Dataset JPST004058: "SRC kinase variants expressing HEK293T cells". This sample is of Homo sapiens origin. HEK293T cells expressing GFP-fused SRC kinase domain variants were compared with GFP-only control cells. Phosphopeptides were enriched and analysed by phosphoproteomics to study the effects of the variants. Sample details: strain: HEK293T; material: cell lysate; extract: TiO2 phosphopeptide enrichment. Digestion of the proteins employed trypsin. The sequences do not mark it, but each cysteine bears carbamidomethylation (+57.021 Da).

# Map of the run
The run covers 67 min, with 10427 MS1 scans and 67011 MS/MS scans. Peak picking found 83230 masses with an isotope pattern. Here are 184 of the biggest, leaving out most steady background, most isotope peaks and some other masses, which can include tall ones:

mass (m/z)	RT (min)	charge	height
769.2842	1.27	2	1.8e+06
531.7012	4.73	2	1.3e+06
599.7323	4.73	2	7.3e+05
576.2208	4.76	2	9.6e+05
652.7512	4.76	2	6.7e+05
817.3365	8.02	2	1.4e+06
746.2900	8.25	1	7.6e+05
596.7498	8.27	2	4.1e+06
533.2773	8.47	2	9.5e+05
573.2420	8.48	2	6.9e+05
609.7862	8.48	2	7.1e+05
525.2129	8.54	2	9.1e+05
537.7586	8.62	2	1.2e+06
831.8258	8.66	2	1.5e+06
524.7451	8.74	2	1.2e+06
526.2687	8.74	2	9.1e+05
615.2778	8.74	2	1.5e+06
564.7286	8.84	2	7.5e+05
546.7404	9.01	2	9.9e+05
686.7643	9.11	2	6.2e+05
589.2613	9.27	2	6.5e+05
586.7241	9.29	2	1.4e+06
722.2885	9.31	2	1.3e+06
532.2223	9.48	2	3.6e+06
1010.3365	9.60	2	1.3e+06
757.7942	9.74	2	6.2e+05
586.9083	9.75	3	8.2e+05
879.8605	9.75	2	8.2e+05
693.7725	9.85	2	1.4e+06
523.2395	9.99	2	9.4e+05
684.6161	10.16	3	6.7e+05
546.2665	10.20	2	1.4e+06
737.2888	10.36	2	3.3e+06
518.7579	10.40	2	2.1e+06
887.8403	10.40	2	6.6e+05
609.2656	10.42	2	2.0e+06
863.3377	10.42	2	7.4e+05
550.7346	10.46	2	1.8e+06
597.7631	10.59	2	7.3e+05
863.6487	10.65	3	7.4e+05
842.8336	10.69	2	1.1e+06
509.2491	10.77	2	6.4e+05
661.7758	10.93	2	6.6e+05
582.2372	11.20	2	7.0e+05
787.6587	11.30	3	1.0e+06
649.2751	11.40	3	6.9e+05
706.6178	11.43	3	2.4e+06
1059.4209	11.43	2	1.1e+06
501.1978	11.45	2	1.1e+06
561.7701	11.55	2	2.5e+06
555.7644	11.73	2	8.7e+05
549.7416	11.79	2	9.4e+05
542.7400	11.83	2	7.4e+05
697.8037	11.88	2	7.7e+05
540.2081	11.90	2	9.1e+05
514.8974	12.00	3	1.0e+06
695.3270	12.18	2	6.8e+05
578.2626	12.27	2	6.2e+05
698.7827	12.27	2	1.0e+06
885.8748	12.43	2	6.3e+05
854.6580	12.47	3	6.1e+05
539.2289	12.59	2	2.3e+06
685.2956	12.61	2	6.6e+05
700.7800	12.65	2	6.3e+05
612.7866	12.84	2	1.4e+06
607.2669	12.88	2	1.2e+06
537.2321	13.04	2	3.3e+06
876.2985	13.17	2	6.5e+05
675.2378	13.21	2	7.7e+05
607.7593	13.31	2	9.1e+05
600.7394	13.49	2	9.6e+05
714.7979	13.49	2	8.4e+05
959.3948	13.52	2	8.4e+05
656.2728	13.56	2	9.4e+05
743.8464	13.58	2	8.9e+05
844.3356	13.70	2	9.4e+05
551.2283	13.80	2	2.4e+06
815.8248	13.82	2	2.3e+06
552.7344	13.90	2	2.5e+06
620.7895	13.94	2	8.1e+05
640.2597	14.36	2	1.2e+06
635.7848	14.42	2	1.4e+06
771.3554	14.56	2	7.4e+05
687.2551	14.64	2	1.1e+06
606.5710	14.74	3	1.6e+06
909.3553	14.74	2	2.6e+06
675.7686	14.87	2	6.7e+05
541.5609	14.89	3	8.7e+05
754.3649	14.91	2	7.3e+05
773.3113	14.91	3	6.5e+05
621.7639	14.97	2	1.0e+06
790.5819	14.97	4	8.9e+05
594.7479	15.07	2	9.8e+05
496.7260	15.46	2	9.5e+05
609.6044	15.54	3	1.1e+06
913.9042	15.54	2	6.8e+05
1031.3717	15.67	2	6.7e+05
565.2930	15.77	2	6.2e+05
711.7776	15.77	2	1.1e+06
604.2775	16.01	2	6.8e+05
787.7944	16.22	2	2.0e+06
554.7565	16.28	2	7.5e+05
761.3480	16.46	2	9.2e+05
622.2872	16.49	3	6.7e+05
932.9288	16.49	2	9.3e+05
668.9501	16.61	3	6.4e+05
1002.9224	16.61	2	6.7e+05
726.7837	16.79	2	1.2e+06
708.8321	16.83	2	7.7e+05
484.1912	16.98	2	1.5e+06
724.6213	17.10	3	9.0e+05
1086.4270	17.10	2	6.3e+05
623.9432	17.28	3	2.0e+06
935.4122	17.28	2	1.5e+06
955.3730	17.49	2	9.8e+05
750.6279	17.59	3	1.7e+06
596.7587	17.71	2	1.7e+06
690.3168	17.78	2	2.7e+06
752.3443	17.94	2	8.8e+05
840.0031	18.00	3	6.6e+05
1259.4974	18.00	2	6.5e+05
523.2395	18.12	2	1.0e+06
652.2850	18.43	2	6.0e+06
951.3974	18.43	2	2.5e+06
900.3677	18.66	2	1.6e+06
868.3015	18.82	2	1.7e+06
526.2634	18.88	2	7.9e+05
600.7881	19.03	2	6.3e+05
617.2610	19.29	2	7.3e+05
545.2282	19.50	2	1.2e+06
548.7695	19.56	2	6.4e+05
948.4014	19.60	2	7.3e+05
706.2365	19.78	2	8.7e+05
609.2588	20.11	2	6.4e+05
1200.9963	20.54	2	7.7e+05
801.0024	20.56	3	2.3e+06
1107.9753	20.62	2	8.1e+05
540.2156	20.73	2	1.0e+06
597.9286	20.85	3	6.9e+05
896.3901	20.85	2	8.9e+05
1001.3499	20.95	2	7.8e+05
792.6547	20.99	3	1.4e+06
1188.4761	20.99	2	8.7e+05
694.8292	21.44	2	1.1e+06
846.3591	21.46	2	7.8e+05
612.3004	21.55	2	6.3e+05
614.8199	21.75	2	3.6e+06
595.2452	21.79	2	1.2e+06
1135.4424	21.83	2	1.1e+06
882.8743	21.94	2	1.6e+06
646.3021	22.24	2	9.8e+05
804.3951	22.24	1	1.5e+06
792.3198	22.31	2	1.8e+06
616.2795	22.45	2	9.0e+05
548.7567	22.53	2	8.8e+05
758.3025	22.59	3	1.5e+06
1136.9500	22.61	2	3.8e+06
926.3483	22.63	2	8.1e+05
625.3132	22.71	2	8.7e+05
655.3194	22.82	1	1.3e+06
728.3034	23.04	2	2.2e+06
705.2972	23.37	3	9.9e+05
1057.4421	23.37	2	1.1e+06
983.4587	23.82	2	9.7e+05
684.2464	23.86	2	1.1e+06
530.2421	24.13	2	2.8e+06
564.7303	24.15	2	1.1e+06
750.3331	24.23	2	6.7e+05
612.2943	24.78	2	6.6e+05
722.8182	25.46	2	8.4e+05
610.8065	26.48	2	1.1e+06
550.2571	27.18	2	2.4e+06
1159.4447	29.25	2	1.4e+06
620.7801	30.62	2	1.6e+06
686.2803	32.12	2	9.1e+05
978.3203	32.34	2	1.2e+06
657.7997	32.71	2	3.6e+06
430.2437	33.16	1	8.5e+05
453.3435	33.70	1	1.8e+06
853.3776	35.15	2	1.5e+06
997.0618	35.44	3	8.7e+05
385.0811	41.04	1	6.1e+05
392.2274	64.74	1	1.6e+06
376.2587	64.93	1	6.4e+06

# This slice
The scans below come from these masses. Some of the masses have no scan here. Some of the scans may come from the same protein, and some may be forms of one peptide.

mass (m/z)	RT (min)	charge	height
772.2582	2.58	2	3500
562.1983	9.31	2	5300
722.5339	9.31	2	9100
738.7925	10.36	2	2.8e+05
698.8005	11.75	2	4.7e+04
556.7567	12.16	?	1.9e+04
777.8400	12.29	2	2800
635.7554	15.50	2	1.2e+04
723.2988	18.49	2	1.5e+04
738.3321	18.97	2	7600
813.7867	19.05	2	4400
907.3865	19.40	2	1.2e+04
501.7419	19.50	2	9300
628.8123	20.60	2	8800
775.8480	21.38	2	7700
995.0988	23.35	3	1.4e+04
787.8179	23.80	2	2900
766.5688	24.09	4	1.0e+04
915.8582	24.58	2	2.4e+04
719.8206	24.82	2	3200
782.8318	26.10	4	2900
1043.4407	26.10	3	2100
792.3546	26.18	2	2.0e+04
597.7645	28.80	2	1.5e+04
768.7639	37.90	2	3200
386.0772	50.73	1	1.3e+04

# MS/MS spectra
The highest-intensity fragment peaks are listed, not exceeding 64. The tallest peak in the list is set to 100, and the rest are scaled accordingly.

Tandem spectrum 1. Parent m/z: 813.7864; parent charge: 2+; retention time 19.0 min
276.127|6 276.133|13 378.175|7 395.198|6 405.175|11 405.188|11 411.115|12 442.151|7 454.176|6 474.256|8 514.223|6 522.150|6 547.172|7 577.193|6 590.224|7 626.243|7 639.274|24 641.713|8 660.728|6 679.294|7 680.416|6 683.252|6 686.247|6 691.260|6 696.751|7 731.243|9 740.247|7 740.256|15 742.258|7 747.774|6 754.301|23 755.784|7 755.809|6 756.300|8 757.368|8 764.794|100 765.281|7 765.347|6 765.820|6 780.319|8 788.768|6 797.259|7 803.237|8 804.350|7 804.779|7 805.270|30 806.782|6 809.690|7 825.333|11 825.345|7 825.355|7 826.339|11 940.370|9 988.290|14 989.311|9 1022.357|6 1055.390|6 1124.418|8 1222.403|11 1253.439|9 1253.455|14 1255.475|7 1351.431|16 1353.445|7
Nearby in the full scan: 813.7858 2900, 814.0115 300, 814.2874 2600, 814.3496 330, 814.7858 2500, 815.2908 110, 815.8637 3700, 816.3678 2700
Candidate sequences: {"FQES(ph)DDADEDYGR": 0.99}
Source protein: Nuclear ubiquitous casein and cyclin-dependent kinase substrate 1 (NUCKS1, Q9H1E3)
Assignments:
  764.794 p-H3PO4++
  805.270 p-NH3++
  639.274 y5+
  754.301 y6+
  1351.431 y11+
  988.290 b8+
  1253.455 y11-H3PO4+
  276.133 b2+
  826.339 y7+ isotope
  405.175 b3+
  825.333 y7+
  1222.403 y10+
  731.243 y12-H2O++
  940.370 y8+
  1124.418 y10-H3PO4+
  804.779 p-H2O++
  740.247 y12++
  378.175 y3-NH3+
  691.260 y12-H3PO4++
  395.198 y3+
  1055.390 y9+

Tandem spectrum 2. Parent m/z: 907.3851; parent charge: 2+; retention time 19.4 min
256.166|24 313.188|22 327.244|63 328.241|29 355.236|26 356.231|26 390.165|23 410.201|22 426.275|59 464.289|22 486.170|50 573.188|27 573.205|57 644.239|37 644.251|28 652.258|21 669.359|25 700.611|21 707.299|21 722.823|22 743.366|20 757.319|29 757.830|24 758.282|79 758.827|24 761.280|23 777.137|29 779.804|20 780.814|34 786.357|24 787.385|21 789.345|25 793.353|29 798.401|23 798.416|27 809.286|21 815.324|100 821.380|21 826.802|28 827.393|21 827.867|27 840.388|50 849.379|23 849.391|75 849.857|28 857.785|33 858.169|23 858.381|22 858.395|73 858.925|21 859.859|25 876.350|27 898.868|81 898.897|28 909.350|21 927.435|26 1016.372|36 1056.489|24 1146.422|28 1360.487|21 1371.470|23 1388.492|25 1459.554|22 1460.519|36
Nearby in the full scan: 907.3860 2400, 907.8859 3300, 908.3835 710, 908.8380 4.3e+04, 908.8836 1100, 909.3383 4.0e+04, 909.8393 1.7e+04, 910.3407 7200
Candidate sequences: {"LAAVAQDEEENASRS(ph)SG": 0.45, "LAAVAQDEEENASRSS(ph)G": 0.45, "LAAVAQDEEENAS(ph)RSSG": 0.05}
Source protein: RANBP2-like and GRIP domain-containing protein 5/6 (RGPD5, Q99666)
Assignments for the first candidate:
  815.324 y15++
  898.868 p-NH3++
  758.282 y7+
  858.395 p-H3PO4++
  426.275 b5+
  573.205 y5+
  486.170 y4+
  644.239 y6+
  1016.372 y9+
  927.435 b9+
  355.236 b4+
  1388.492 y12+
  789.345 y8-H3PO4+
  669.359 b7+
  256.166 b3+
  1056.489 b10+
  798.401 b8+
  1371.470 y12-NH3+
  1459.554 y13+
  313.188 internal AAVA
  779.804 y14++

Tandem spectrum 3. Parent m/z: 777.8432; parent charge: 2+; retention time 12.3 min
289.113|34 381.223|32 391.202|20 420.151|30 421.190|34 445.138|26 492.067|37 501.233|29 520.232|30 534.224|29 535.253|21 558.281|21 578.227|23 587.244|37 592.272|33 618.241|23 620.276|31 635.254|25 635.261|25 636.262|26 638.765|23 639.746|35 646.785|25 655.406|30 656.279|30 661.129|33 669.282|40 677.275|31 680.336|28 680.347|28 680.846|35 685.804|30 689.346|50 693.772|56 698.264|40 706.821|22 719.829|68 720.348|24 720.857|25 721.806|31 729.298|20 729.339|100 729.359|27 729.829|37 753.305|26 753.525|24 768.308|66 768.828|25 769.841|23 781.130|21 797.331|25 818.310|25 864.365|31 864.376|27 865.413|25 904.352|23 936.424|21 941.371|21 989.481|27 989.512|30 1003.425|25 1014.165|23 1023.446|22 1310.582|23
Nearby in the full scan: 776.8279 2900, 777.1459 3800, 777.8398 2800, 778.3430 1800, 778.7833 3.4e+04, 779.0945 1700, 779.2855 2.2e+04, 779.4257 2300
Candidate sequences: {"SRSSSSSNASGNGGDGK": 0.60}
Source protein: Retinoic acid-induced protein 1 (RAI1, Q7Z5J4), if the peptide is right
Assignments:
  587.244 y7-NH3+
  592.272 b6+
  656.279 y15++
  864.376 b9+
  768.828 p-H2O++

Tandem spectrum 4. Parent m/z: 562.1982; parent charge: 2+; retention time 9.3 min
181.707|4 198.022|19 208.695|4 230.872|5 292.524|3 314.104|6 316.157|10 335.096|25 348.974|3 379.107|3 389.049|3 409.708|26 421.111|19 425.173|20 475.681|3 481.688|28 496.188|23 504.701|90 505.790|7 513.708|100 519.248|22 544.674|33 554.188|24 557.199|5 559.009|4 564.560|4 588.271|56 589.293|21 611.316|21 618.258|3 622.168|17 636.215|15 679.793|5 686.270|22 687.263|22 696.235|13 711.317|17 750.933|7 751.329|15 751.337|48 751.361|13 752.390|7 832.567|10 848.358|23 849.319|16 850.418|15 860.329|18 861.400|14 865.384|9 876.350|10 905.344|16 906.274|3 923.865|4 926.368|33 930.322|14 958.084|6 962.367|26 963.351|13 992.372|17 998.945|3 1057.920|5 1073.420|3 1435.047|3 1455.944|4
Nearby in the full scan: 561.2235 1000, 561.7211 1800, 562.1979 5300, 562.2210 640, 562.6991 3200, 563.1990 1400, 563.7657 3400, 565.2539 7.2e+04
Candidate sequences: {"CNYS(ph)QSER": 0.80, "CNYSQS(ph)ER": 0.10}
Source protein: Zinc finger CCCH-type antiviral protein 1 (ZC3HAV1, Q7Z2W4)
Assignments for the first candidate:
  588.271 y5-H3PO4+
  751.337 y6-H3PO4+
  519.248 y4+
  421.111 b3-NH3+
  849.319 y6+
  963.351 y7+
  865.384 y7-H3PO4+

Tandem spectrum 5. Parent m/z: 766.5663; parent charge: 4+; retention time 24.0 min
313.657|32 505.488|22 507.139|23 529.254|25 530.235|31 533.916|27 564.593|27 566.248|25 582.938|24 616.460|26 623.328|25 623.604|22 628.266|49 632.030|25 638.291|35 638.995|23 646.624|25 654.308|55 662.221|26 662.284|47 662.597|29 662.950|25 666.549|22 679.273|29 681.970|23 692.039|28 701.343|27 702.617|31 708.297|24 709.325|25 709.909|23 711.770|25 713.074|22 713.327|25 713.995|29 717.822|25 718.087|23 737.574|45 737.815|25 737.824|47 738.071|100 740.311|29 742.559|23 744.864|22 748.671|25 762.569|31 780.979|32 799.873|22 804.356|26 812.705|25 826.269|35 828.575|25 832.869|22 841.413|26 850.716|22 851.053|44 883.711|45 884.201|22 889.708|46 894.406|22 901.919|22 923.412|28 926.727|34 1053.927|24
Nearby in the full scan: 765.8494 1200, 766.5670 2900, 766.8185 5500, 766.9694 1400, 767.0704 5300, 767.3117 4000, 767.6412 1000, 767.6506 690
Candidate sequences: {"VAEPGAEATS(ph)STGEES(ph)GSEHPPAVPMHNK": 0.10, "VAEPGAEATSS(ph)TGEES(ph)GSEHPPAVPMHNK": 0.10, "VAEPGAEATS(ph)STGEESGS(ph)EHPPAVPMHNK": 0.05, "VAEPGAEATSS(ph)TGEESGS(ph)EHPPAVPMHNK": 0.05}
Source protein: Ribosomal RNA processing protein 1 homolog B (RRP1B, Q14684), if the peptide is right
Assignments for the first candidate:
  654.308 b7+
  628.266 y17+++
  313.657 y5++
  529.254 y4+
  799.873 y15-H3PO4++

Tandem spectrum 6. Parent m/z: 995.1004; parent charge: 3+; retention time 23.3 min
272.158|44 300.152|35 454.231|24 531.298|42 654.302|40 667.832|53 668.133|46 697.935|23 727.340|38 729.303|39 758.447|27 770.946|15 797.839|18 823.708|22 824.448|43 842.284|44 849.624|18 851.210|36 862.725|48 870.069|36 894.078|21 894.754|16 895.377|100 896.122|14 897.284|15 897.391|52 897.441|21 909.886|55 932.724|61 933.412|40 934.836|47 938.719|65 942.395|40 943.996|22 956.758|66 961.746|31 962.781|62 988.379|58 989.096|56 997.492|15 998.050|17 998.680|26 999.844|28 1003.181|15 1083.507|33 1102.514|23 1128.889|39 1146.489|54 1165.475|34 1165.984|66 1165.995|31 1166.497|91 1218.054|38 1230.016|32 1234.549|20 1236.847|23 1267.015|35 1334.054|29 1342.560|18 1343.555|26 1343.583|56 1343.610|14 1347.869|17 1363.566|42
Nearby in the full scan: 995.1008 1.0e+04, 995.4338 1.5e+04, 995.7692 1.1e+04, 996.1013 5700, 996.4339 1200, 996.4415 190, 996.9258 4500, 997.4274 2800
Candidate sequences: {"VAEPGAEATSSTGEESGS(ph)EHPPAVPMHNK": 0.30, "VAEPGAEATSSTGEES(ph)GSEHPPAVPMHNK": 0.15}
Source protein: Ribosomal RNA processing protein 1 homolog B (RRP1B, Q14684), if the peptide is right
Assignments for the first candidate:
  895.377 y26+++
  1165.984 y22++ isotope
  988.379 b20-H2O++
  989.096 p-H2O+++
  272.158 a3+
  654.302 b7+
  300.152 b3+
  1165.475 y22++
  1083.507 b12-H2O+
  1230.016 y23++
  1334.054 y26-NH3++
  454.231 b5+
  1342.560 y26++

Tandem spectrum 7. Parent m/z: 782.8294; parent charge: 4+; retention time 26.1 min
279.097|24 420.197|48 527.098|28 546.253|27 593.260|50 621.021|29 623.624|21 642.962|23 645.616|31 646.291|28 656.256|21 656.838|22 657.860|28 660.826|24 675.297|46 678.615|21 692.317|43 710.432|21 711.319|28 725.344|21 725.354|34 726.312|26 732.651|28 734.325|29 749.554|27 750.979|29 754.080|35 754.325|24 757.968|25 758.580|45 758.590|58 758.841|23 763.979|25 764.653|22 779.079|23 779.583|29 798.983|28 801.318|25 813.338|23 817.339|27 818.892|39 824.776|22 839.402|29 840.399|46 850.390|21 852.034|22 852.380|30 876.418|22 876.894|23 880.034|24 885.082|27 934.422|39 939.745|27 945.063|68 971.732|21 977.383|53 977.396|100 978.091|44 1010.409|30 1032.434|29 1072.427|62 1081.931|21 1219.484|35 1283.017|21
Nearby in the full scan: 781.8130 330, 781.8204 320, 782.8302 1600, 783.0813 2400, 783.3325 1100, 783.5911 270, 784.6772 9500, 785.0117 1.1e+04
Candidate sequences: {"VVDYSQFQES(ph)DDADEDYGRDSGPPTKK": 0.85}
Source protein: Nuclear ubiquitous casein and cyclin-dependent kinase substrate 1 (NUCKS1, Q9H1E3)
Assignments:
  977.396 y25+++
  1072.427 y19-H2O++
  675.297 b6-NH3+
  692.317 b6+
  725.354 y13++
  1010.409 y26+++
  1032.434 y19-H3PO4++
  839.402 b7+
  527.098 internal ES(ph)DD
  546.253 b5-H2O+
  763.979 y20+++
  660.826 y12++
  1283.017 y22++

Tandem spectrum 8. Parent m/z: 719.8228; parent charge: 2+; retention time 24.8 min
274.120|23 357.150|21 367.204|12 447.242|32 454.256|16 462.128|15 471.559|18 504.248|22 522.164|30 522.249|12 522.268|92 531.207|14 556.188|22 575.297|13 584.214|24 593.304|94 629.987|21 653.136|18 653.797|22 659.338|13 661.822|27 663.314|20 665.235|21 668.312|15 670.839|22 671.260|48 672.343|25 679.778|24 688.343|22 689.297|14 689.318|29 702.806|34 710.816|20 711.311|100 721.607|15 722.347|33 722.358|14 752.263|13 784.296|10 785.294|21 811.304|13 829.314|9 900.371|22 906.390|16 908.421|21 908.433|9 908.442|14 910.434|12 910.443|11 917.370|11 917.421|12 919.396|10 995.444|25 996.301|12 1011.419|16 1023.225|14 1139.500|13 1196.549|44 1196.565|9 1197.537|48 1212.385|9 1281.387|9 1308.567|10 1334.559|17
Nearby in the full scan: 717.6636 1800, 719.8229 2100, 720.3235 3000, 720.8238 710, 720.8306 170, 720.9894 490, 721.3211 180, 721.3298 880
Candidate sequences: {"NQGGSSWEAPYSR": 0.99}
Source protein: DBIRD complex subunit ZNF326 (ZNF326, Q5BKZ1)
Assignments:
  711.311 p-NH3++
  593.304 y5+
  522.268 y4+
  1196.549 y11+
  722.347 y6+
  995.444 y8+
  504.248 y4-H2O+
  653.797 y12-H2O++
  357.150 b4+
  908.421 y7+
  710.816 p-H2O++
  531.207 b6+
  1139.500 y10+
  575.297 y5-H2O+
  917.370 b9+
  829.314 b8-NH3+

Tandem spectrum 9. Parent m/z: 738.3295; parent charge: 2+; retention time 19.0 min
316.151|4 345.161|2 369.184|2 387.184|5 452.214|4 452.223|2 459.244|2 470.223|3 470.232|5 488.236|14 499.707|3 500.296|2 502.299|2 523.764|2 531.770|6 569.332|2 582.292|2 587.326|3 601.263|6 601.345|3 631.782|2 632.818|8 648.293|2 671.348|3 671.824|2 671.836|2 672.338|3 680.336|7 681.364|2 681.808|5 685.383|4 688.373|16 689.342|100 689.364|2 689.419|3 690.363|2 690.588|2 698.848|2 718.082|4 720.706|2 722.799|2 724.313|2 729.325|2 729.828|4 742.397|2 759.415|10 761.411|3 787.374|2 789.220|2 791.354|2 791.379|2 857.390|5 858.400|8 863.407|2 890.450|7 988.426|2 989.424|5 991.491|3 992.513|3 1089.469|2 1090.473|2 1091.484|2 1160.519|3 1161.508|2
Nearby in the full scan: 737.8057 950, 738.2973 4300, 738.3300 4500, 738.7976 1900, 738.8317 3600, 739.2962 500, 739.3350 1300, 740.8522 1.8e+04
Candidate sequences: {"(ac)-ATTATMATSGS(ph)ARK": 0.75, "(ac)-ATTATMATS(ph)GSARK": 0.20}
Source protein: Eukaryotic initiation factor 4A-III (EIF4A3, P38919)
Assignments for the first candidate:
  689.342 p-H3PO4++
  688.373 y7-H3PO4+
  488.236 b5+
  759.415 y8-H3PO4+
  632.818 y13-H3PO4++
  890.450 y9-H3PO4+
  601.263 b6-H2O+
  531.770 y11-H3PO4++
  857.390 y8+
  387.184 b4+
  681.808 y13++
  316.151 b3+
  729.828 p-NH3++
  587.326 y6-H3PO4+
  991.491 y10-H3PO4+
  1160.519 y11+
  470.223 b5-H2O+
  582.292 y12-H3PO4++
  1091.484 y10+ 2nd isotope
  729.325 p-H2O++
  369.184 b4-H2O+
  500.296 y5-H3PO4+
  1090.473 y10+ isotope
  1089.469 y10+
  791.354 b8+
  988.426 y9+

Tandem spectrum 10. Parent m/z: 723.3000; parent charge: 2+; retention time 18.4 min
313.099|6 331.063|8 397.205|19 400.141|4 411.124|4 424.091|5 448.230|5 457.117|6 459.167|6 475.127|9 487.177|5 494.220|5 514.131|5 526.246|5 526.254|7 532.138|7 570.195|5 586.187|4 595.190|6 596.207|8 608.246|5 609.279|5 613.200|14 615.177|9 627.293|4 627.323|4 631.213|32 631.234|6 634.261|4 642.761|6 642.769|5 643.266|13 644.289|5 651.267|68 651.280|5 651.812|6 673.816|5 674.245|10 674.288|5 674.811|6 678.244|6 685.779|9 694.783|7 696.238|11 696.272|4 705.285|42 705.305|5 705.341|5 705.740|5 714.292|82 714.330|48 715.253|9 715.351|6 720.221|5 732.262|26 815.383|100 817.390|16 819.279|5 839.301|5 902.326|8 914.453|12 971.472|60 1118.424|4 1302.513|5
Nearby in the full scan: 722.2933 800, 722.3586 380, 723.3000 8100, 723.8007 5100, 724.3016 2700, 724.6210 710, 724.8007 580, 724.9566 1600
Candidate sequences: {"GSSY(ph)GVTSTESYK": 0.99}
Source protein: RNA-binding protein 10 (RBM10, P98175)
Assignments:
  815.383 y7+
  714.292 p-H2O++
  651.267 y11++
  971.472 y9+
  714.330 y6+
  631.213 b6+
  732.262 b7+
  397.205 y3+
  613.200 b6-H2O+
  914.453 y8+
  685.779 y12-H2O++
  475.127 b4+
  902.326 b9-H2O+
  532.138 b5+
  694.783 y12++
  526.254 y4+
  457.117 b4-H2O+
  642.761 y11-NH3++
  514.131 b5-H2O+
  819.279 b8+
  609.279 y5-H2O+
  1118.424 b11-H2O+
  627.293 y5+

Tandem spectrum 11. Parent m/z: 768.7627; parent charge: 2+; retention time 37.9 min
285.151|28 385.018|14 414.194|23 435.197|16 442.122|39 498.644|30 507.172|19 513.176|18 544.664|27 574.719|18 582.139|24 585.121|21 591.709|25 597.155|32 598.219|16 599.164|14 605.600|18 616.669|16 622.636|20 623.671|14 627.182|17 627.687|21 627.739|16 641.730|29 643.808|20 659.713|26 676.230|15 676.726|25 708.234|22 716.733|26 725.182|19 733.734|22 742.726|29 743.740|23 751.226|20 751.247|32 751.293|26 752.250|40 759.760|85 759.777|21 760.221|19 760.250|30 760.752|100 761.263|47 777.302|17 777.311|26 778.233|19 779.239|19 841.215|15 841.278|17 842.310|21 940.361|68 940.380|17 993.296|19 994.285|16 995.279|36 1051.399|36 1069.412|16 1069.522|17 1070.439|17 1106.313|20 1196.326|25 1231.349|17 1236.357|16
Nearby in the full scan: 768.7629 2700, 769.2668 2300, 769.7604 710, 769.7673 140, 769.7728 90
Candidate sequences: not identified

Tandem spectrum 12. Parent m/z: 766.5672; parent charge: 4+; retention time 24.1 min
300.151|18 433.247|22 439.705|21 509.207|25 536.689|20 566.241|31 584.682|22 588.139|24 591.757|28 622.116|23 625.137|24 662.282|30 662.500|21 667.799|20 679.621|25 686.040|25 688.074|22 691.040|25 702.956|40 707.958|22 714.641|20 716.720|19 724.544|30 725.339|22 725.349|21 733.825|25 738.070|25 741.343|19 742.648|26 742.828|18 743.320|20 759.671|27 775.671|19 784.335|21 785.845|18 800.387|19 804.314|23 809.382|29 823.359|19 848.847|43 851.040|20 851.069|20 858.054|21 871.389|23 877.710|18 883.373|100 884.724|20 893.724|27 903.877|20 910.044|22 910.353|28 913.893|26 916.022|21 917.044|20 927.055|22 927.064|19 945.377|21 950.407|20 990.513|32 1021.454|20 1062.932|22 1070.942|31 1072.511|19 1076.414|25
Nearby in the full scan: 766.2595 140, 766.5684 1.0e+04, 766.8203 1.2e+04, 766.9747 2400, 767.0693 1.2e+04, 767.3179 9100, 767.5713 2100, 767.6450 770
Candidate sequences: {"VAEPGAEATSS(ph)TGEESGS(ph)EHPPAVPMHNK": 0.10, "VAEPGAEATS(ph)STGEESGS(ph)EHPPAVPMHNK": 0.10, "VAEPGAEATSS(ph)TGEES(ph)GSEHPPAVPMHNK": 0.10, "VAEPGAEATS(ph)STGEES(ph)GSEHPPAVPMHNK": 0.05}
Source protein: Ribosomal RNA processing protein 1 homolog B (RRP1B, Q14684), if the peptide is right
Assignments for the first candidate:
  848.847 y15++
  990.513 y9+
  566.241 y15+++
  784.335 y14++
  725.349 b8+
  300.151 b3+

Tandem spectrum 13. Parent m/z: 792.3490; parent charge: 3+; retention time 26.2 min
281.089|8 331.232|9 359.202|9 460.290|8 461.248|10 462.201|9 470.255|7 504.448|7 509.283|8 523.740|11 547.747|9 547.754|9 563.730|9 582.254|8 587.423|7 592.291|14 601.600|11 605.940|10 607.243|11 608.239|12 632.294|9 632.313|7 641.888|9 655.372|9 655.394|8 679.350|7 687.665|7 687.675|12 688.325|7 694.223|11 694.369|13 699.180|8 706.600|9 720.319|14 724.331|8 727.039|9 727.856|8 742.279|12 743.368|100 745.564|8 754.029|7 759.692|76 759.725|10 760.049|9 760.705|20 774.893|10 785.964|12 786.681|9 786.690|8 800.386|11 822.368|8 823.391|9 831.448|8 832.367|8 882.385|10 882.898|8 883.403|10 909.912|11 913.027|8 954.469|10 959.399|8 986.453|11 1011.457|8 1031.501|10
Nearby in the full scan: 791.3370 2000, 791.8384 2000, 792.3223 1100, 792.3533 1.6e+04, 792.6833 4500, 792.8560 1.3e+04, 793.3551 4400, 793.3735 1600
Candidate sequences: {"TDHGAEIVYKS(ph)PVVS(ph)GDTSPR": 0.95}
Source protein: Microtubule-associated protein tau (MAPT, P10636)
Assignments:
  759.692 p-H3PO4+++
  592.291 b11-H3PO4++
  720.319 y19+++
  986.453 b9+
  800.386 y8-H3PO4+
  883.403 y15++ isotope
  786.681 p-NH3+++
  359.202 y3+
  632.294 y6+
  547.747 y10++
  823.391 b8+
  1011.457 y18++
  724.331 b7+
  882.898 y15++
  582.254 y11-H3PO4++

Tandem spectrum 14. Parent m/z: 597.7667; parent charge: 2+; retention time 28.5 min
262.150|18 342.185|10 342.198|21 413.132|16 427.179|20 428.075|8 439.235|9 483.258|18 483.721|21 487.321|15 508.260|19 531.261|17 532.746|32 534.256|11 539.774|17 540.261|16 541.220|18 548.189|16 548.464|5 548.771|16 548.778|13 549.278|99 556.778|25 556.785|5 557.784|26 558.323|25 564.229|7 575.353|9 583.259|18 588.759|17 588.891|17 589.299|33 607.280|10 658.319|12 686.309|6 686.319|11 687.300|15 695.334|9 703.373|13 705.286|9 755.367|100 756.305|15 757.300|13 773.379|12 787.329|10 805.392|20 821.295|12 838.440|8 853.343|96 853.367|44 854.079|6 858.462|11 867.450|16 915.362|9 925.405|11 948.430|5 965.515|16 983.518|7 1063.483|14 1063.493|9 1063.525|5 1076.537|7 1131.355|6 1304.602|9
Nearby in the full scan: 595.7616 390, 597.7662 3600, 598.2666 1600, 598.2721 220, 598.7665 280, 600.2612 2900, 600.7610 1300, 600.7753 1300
Candidate sequences: {"MPLPS(ph)PTESR": 0.98}
Source protein: Centriole and centriolar satellite protein OFD1 (OFD1, O75665)
Assignments:
  755.367 y7-H3PO4+
  853.343 y7+
  589.299 y5+
  483.721 y8++
  427.179 y7++
  508.260 b5-H3PO4+
  483.258 y9-H3PO4++
  262.150 y2+
  588.759 p-H2O++
  965.515 y9-H3PO4+
  756.305 y6+
  1063.483 y9+
  548.778 p-H3PO4++
  658.319 y6-H3PO4+
  342.185 b3+
  915.362 b8-H2O+
  439.235 b4+
  948.430 y8-H2O+

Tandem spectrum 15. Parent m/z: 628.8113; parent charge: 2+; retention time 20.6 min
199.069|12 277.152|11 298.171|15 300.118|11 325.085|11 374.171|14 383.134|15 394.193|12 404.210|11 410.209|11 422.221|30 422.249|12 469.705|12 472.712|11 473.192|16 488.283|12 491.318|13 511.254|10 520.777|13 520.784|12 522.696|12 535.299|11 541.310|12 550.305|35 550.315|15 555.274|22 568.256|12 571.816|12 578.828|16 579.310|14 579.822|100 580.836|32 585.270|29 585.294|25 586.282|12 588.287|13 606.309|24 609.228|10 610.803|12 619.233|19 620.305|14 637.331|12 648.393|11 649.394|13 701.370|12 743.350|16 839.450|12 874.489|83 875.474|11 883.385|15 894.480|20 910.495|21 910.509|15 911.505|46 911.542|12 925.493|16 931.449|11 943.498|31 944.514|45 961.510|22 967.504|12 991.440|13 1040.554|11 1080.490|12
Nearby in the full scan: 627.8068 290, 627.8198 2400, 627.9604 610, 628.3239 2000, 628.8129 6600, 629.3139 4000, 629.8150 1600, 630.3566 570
Candidate sequences: {"SKS(ph)PEILSSTK": 0.70, "S(ph)KSPEILSSTK": 0.30}
Source protein: IQ domain-containing protein C (IQCC, Q4KMZ1)
Assignments for the first candidate:
  579.822 p-H3PO4++
  874.489 y8+
  422.221 y4+
  585.294 y10++
  383.134 b3+
  404.210 y4-H2O+
  648.393 y6+
  511.254 b5-H3PO4+
  609.228 b5+

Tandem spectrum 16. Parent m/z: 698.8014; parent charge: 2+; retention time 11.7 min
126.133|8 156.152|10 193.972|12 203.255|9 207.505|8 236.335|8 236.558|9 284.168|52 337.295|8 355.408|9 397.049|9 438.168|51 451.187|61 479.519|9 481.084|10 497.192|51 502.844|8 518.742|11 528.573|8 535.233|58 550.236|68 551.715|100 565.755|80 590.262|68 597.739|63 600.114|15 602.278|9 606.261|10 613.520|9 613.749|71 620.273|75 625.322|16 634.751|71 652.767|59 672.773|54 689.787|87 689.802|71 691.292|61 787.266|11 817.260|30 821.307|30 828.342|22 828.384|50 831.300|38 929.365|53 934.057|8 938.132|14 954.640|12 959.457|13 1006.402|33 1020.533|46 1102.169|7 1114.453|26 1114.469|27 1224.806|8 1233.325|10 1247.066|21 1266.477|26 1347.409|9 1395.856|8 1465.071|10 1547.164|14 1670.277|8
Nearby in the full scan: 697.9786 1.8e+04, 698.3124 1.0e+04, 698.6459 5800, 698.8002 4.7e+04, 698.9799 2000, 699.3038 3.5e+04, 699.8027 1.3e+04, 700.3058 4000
Candidate sequences: {"GPQNATDSY(ph)VHK": 0.80, "GPQNATDS(ph)YVHK": 0.05}
Source protein: Pleiotropic regulator 1 (PLRG1, O43660)
Assignments for the first candidate:
  689.787 p-H2O++
  451.187 b5-NH3+
  929.365 y7+
  284.168 y2+
  1114.453 y9+
  828.342 y6+

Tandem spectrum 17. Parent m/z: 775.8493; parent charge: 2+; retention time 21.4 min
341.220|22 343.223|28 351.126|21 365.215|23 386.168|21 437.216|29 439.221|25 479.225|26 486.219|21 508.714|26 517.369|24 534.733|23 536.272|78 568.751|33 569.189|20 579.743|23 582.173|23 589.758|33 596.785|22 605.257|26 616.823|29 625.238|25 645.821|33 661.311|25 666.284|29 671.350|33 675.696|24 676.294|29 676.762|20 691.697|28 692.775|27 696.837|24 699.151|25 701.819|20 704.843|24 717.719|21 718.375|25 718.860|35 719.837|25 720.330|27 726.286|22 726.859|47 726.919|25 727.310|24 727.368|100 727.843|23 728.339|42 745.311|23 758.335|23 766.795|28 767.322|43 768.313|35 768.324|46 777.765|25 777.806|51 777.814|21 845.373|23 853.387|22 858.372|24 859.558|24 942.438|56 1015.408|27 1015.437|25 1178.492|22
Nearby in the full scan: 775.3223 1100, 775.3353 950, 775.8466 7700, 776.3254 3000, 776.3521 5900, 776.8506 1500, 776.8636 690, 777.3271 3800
Candidate sequences: {"ILNTS(ph)PDGHPYEK": 0.75, "ILNT(ph)SPDGHPYEK": 0.15}
Source protein: Zinc finger protein 239 (ZNF239, Q16600)
Assignments for the first candidate:
  536.272 y4+
  942.438 y8+
  726.859 p-H3PO4++
  439.221 y3+
  1015.437 b9+
  845.373 y7+
  341.220 b3+

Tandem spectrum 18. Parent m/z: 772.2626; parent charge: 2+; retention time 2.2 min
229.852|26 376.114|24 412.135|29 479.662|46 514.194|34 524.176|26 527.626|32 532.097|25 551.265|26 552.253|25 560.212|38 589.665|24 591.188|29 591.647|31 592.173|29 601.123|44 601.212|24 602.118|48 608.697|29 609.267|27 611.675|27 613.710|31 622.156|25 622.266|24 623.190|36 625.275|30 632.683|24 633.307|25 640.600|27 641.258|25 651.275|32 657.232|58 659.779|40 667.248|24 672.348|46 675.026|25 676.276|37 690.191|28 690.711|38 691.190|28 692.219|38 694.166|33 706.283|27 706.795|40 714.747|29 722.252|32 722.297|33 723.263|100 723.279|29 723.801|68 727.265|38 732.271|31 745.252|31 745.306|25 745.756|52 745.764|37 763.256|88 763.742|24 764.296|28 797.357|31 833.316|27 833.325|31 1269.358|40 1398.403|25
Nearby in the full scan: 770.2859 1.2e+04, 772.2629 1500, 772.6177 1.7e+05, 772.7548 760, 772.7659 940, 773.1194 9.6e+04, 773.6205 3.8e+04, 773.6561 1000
Candidate sequences: {"DDSHS(ph)AEDSEDEK": 0.75, "DDS(ph)HSAEDSEDEK": 0.15}
Source protein: Nuclear ubiquitous casein and cyclin-dependent kinase substrate 1 (NUCKS1, Q9H1E3)
Assignments for the first candidate:
  723.263 p-H3PO4++
  763.256 p-H2O++
  657.232 y11++
  722.297 y6+
  613.710 y10++
  714.747 y12++
  690.191 b12-H2O++
  833.316 y7-H2O+
  524.176 b5-H3PO4+
  622.156 b5+
  763.742 p-NH3++

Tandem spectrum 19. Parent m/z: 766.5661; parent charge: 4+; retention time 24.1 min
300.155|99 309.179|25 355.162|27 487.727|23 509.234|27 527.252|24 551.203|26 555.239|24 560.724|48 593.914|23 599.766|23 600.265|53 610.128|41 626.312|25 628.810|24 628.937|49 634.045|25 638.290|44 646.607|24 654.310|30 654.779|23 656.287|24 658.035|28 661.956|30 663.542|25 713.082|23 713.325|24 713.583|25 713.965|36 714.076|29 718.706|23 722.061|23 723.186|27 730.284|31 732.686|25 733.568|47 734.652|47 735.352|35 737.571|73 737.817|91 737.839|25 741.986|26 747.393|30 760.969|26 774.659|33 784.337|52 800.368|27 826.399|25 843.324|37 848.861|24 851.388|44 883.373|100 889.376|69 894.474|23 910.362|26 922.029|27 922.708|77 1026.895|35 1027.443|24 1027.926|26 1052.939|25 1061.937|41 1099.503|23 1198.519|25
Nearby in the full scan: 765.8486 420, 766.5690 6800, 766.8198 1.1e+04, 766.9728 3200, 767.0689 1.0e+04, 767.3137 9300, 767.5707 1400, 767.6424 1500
Candidate sequences: {"VAEPGAEATSS(ph)TGEESGS(ph)EHPPAVPMHNK": 0.20, "VAEPGAEATS(ph)STGEESGS(ph)EHPPAVPMHNK": 0.20, "VAEPGAEATSS(ph)TGEES(ph)GSEHPPAVPMHNK": 0.10, "VAEPGAEATS(ph)STGEES(ph)GSEHPPAVPMHNK": 0.10}
Source protein: Ribosomal RNA processing protein 1 homolog B (RRP1B, Q14684), if the peptide is right
Assignments for the first candidate:
  300.155 b3+
  784.337 y14++
  735.352 y14-H3PO4++
  654.310 b7+
  661.956 y18+++
  922.029 y26+++
  626.312 y5+
  826.399 b9+
  628.810 y11++
  848.861 y15++

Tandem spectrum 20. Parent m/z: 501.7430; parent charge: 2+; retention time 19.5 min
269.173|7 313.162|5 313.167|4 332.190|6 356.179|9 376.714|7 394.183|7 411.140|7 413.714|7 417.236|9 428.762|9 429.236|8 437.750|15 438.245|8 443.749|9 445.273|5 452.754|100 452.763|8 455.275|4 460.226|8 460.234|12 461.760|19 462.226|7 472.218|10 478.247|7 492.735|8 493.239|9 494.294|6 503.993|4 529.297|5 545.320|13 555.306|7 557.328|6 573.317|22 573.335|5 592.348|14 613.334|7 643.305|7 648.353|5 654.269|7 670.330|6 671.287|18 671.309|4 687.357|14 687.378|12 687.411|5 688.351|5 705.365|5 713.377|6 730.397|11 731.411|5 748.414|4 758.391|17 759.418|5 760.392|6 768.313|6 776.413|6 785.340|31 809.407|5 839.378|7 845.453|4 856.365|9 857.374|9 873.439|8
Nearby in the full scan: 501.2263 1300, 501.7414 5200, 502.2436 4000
Candidate sequences: {"RSS(ph)FLNAK": 0.65, "RS(ph)SFLNAK": 0.35}
Source protein: Rap guanine nucleotide exchange factor 2 (RAPGEF2, Q9Y4G8)
Assignments for the first candidate:
  452.754 p-H3PO4++
  573.317 b5-H3PO4+
  671.287 b5+
  758.391 b7-H3PO4+
  687.357 b6-H3PO4+
  592.348 y5+
  857.374 b7+ isotope
  493.239 p-H2O++ isotope
  856.365 b7+
  492.735 p-H2O++
  460.226 b4-H3PO4+
  411.140 b3+
  332.190 y3+
  445.273 y4+
  313.162 b3-H3PO4+

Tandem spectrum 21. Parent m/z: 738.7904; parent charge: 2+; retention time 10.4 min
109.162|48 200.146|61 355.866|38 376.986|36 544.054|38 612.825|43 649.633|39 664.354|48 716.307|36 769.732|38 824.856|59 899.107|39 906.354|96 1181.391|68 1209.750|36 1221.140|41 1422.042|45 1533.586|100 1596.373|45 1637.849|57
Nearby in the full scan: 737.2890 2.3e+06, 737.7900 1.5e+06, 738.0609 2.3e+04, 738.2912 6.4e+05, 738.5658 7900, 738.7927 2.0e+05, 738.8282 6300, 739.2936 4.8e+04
Candidate sequences: no reliable match

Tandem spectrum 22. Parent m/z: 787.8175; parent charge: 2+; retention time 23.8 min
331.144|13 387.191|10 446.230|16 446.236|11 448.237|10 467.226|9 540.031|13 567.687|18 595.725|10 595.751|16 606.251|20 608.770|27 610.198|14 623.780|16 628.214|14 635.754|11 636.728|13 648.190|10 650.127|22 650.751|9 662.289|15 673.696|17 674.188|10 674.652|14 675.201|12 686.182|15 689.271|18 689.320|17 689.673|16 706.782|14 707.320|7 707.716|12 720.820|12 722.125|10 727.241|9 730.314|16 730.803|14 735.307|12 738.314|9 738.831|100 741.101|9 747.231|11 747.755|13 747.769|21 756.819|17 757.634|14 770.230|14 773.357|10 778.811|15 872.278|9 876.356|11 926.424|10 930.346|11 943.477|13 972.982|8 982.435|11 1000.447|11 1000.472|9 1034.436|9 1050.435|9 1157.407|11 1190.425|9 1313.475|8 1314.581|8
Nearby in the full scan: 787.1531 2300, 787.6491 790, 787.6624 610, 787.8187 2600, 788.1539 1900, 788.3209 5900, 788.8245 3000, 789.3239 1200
Candidate sequences: {"YPS(ph)FGDASSHPSSR": 0.50, "YPSFGDASS(ph)HPSSR": 0.20, "YPSFGDAS(ph)SHPSSR": 0.15}
Source protein: Fibroblast growth factor receptor substrate 2 (FRS2, Q8WU20)
Assignments for the first candidate:
  738.831 p-H3PO4++
  608.770 y12-H3PO4++
  778.811 p-H2O++
  747.231 b6+
  446.236 y4+
  1000.447 y10+
  982.435 y10-H2O+
  1313.475 b12+

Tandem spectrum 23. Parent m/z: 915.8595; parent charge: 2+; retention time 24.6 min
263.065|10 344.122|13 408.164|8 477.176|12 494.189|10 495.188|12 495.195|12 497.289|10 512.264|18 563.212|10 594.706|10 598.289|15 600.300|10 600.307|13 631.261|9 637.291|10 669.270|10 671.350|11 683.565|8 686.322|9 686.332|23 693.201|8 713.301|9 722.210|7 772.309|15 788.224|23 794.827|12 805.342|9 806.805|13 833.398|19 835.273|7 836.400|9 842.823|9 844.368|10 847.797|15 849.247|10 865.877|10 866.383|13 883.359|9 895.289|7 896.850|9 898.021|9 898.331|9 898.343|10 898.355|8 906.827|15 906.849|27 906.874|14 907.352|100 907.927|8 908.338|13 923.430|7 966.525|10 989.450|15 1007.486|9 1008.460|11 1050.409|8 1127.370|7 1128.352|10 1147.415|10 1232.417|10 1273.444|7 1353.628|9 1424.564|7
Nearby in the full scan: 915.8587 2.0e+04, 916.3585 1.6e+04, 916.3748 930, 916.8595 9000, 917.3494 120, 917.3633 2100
Candidate sequences: {"ENYSSY(ph)SSFSSPHMK": 0.65, "ENYSSYSS(ph)FSSPHMK": 0.15, "ENYSSYS(ph)SFSSPHMK": 0.05}
Source protein: DBIRD complex subunit ZNF326 (ZNF326, Q5BKZ1)
Assignments for the first candidate:
  907.352 p-NH3++
  906.849 p-H2O++
  686.332 y6+
  833.398 y7+
  512.264 y4+
  989.450 y9-H2O+
  1128.352 b9-NH3+
  669.270 y11++
  494.189 b4+
  563.212 b5-H2O+
  1232.417 b10+
  842.823 y14-NH3++
  1424.564 y12+
  1127.370 b9-H2O+

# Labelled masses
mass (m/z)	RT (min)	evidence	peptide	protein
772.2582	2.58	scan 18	DDSHS(ph)AEDSEDEK (site uncertain)	NUCKS1
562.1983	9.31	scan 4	CNYS(ph)QSER (site uncertain)	ZC3HAV1
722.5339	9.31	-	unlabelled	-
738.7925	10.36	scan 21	unlabelled	-
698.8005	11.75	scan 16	GPQNATDSY(ph)VHK (site uncertain)	PLRG1
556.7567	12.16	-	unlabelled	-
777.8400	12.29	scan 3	SRSSSSSNASGNGGDGK (uncertain)	RAI1, if the peptide is right
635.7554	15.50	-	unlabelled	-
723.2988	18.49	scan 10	GSSY(ph)GVTSTESYK	RBM10
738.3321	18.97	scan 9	(ac)-ATTATMATSGS(ph)ARK (site uncertain)	EIF4A3
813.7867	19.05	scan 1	FQES(ph)DDADEDYGR	NUCKS1
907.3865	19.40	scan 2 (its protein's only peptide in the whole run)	LAAVAQDEEENASRS(ph)SG (site uncertain)	RGPD5 (rests on one peptide)
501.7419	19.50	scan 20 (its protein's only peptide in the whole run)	RSS(ph)FLNAK (site uncertain)	RAPGEF2 (rests on one peptide)
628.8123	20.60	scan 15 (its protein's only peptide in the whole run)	SKS(ph)PEILSSTK (site uncertain)	IQCC (rests on one peptide)
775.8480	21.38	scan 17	ILNTS(ph)PDGHPYEK (site uncertain)	ZNF239
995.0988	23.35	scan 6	VAEPGAEATSSTGEESGS(ph)EHPPAVPMHNK (only a guess)	RRP1B, if the peptide is right
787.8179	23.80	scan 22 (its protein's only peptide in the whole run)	YPS(ph)FGDASSHPSSR (site uncertain)	FRS2 (rests on one peptide)
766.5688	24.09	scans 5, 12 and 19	VAEPGAEATSS(ph)TGEESGS(ph)EHPPAVPMHNK (only a guess)	RRP1B, if the peptide is right
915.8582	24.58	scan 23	ENYSSY(ph)SSFSSPHMK (site uncertain)	ZNF326
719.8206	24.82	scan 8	NQGGSSWEAPYSR	ZNF326
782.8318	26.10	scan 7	VVDYSQFQES(ph)DDADEDYGRDSGPPTKK	NUCKS1
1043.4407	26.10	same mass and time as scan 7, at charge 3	VVDYSQFQES(ph)DDADEDYGRDSGPPTKK	NUCKS1
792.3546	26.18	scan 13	TDHGAEIVYKS(ph)PVVS(ph)GDTSPR	MAPT
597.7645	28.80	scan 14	MPLPS(ph)PTESR	OFD1
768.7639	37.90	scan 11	unlabelled	-
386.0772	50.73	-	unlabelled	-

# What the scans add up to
- Scans 1, 7 and 18: 3 peptides of Nuclear ubiquitous casein and cyclin-dependent kinase substrate 1 (NUCKS1, Q9H1E3). These scans cover residues 10-36 and 71-83 of its 243 residues.
- Scans 8 and 23: 2 peptides of DBIRD complex subunit ZNF326 (ZNF326, Q5BKZ1). These scans cover residues 126-138 and 152-166 of its 582 residues.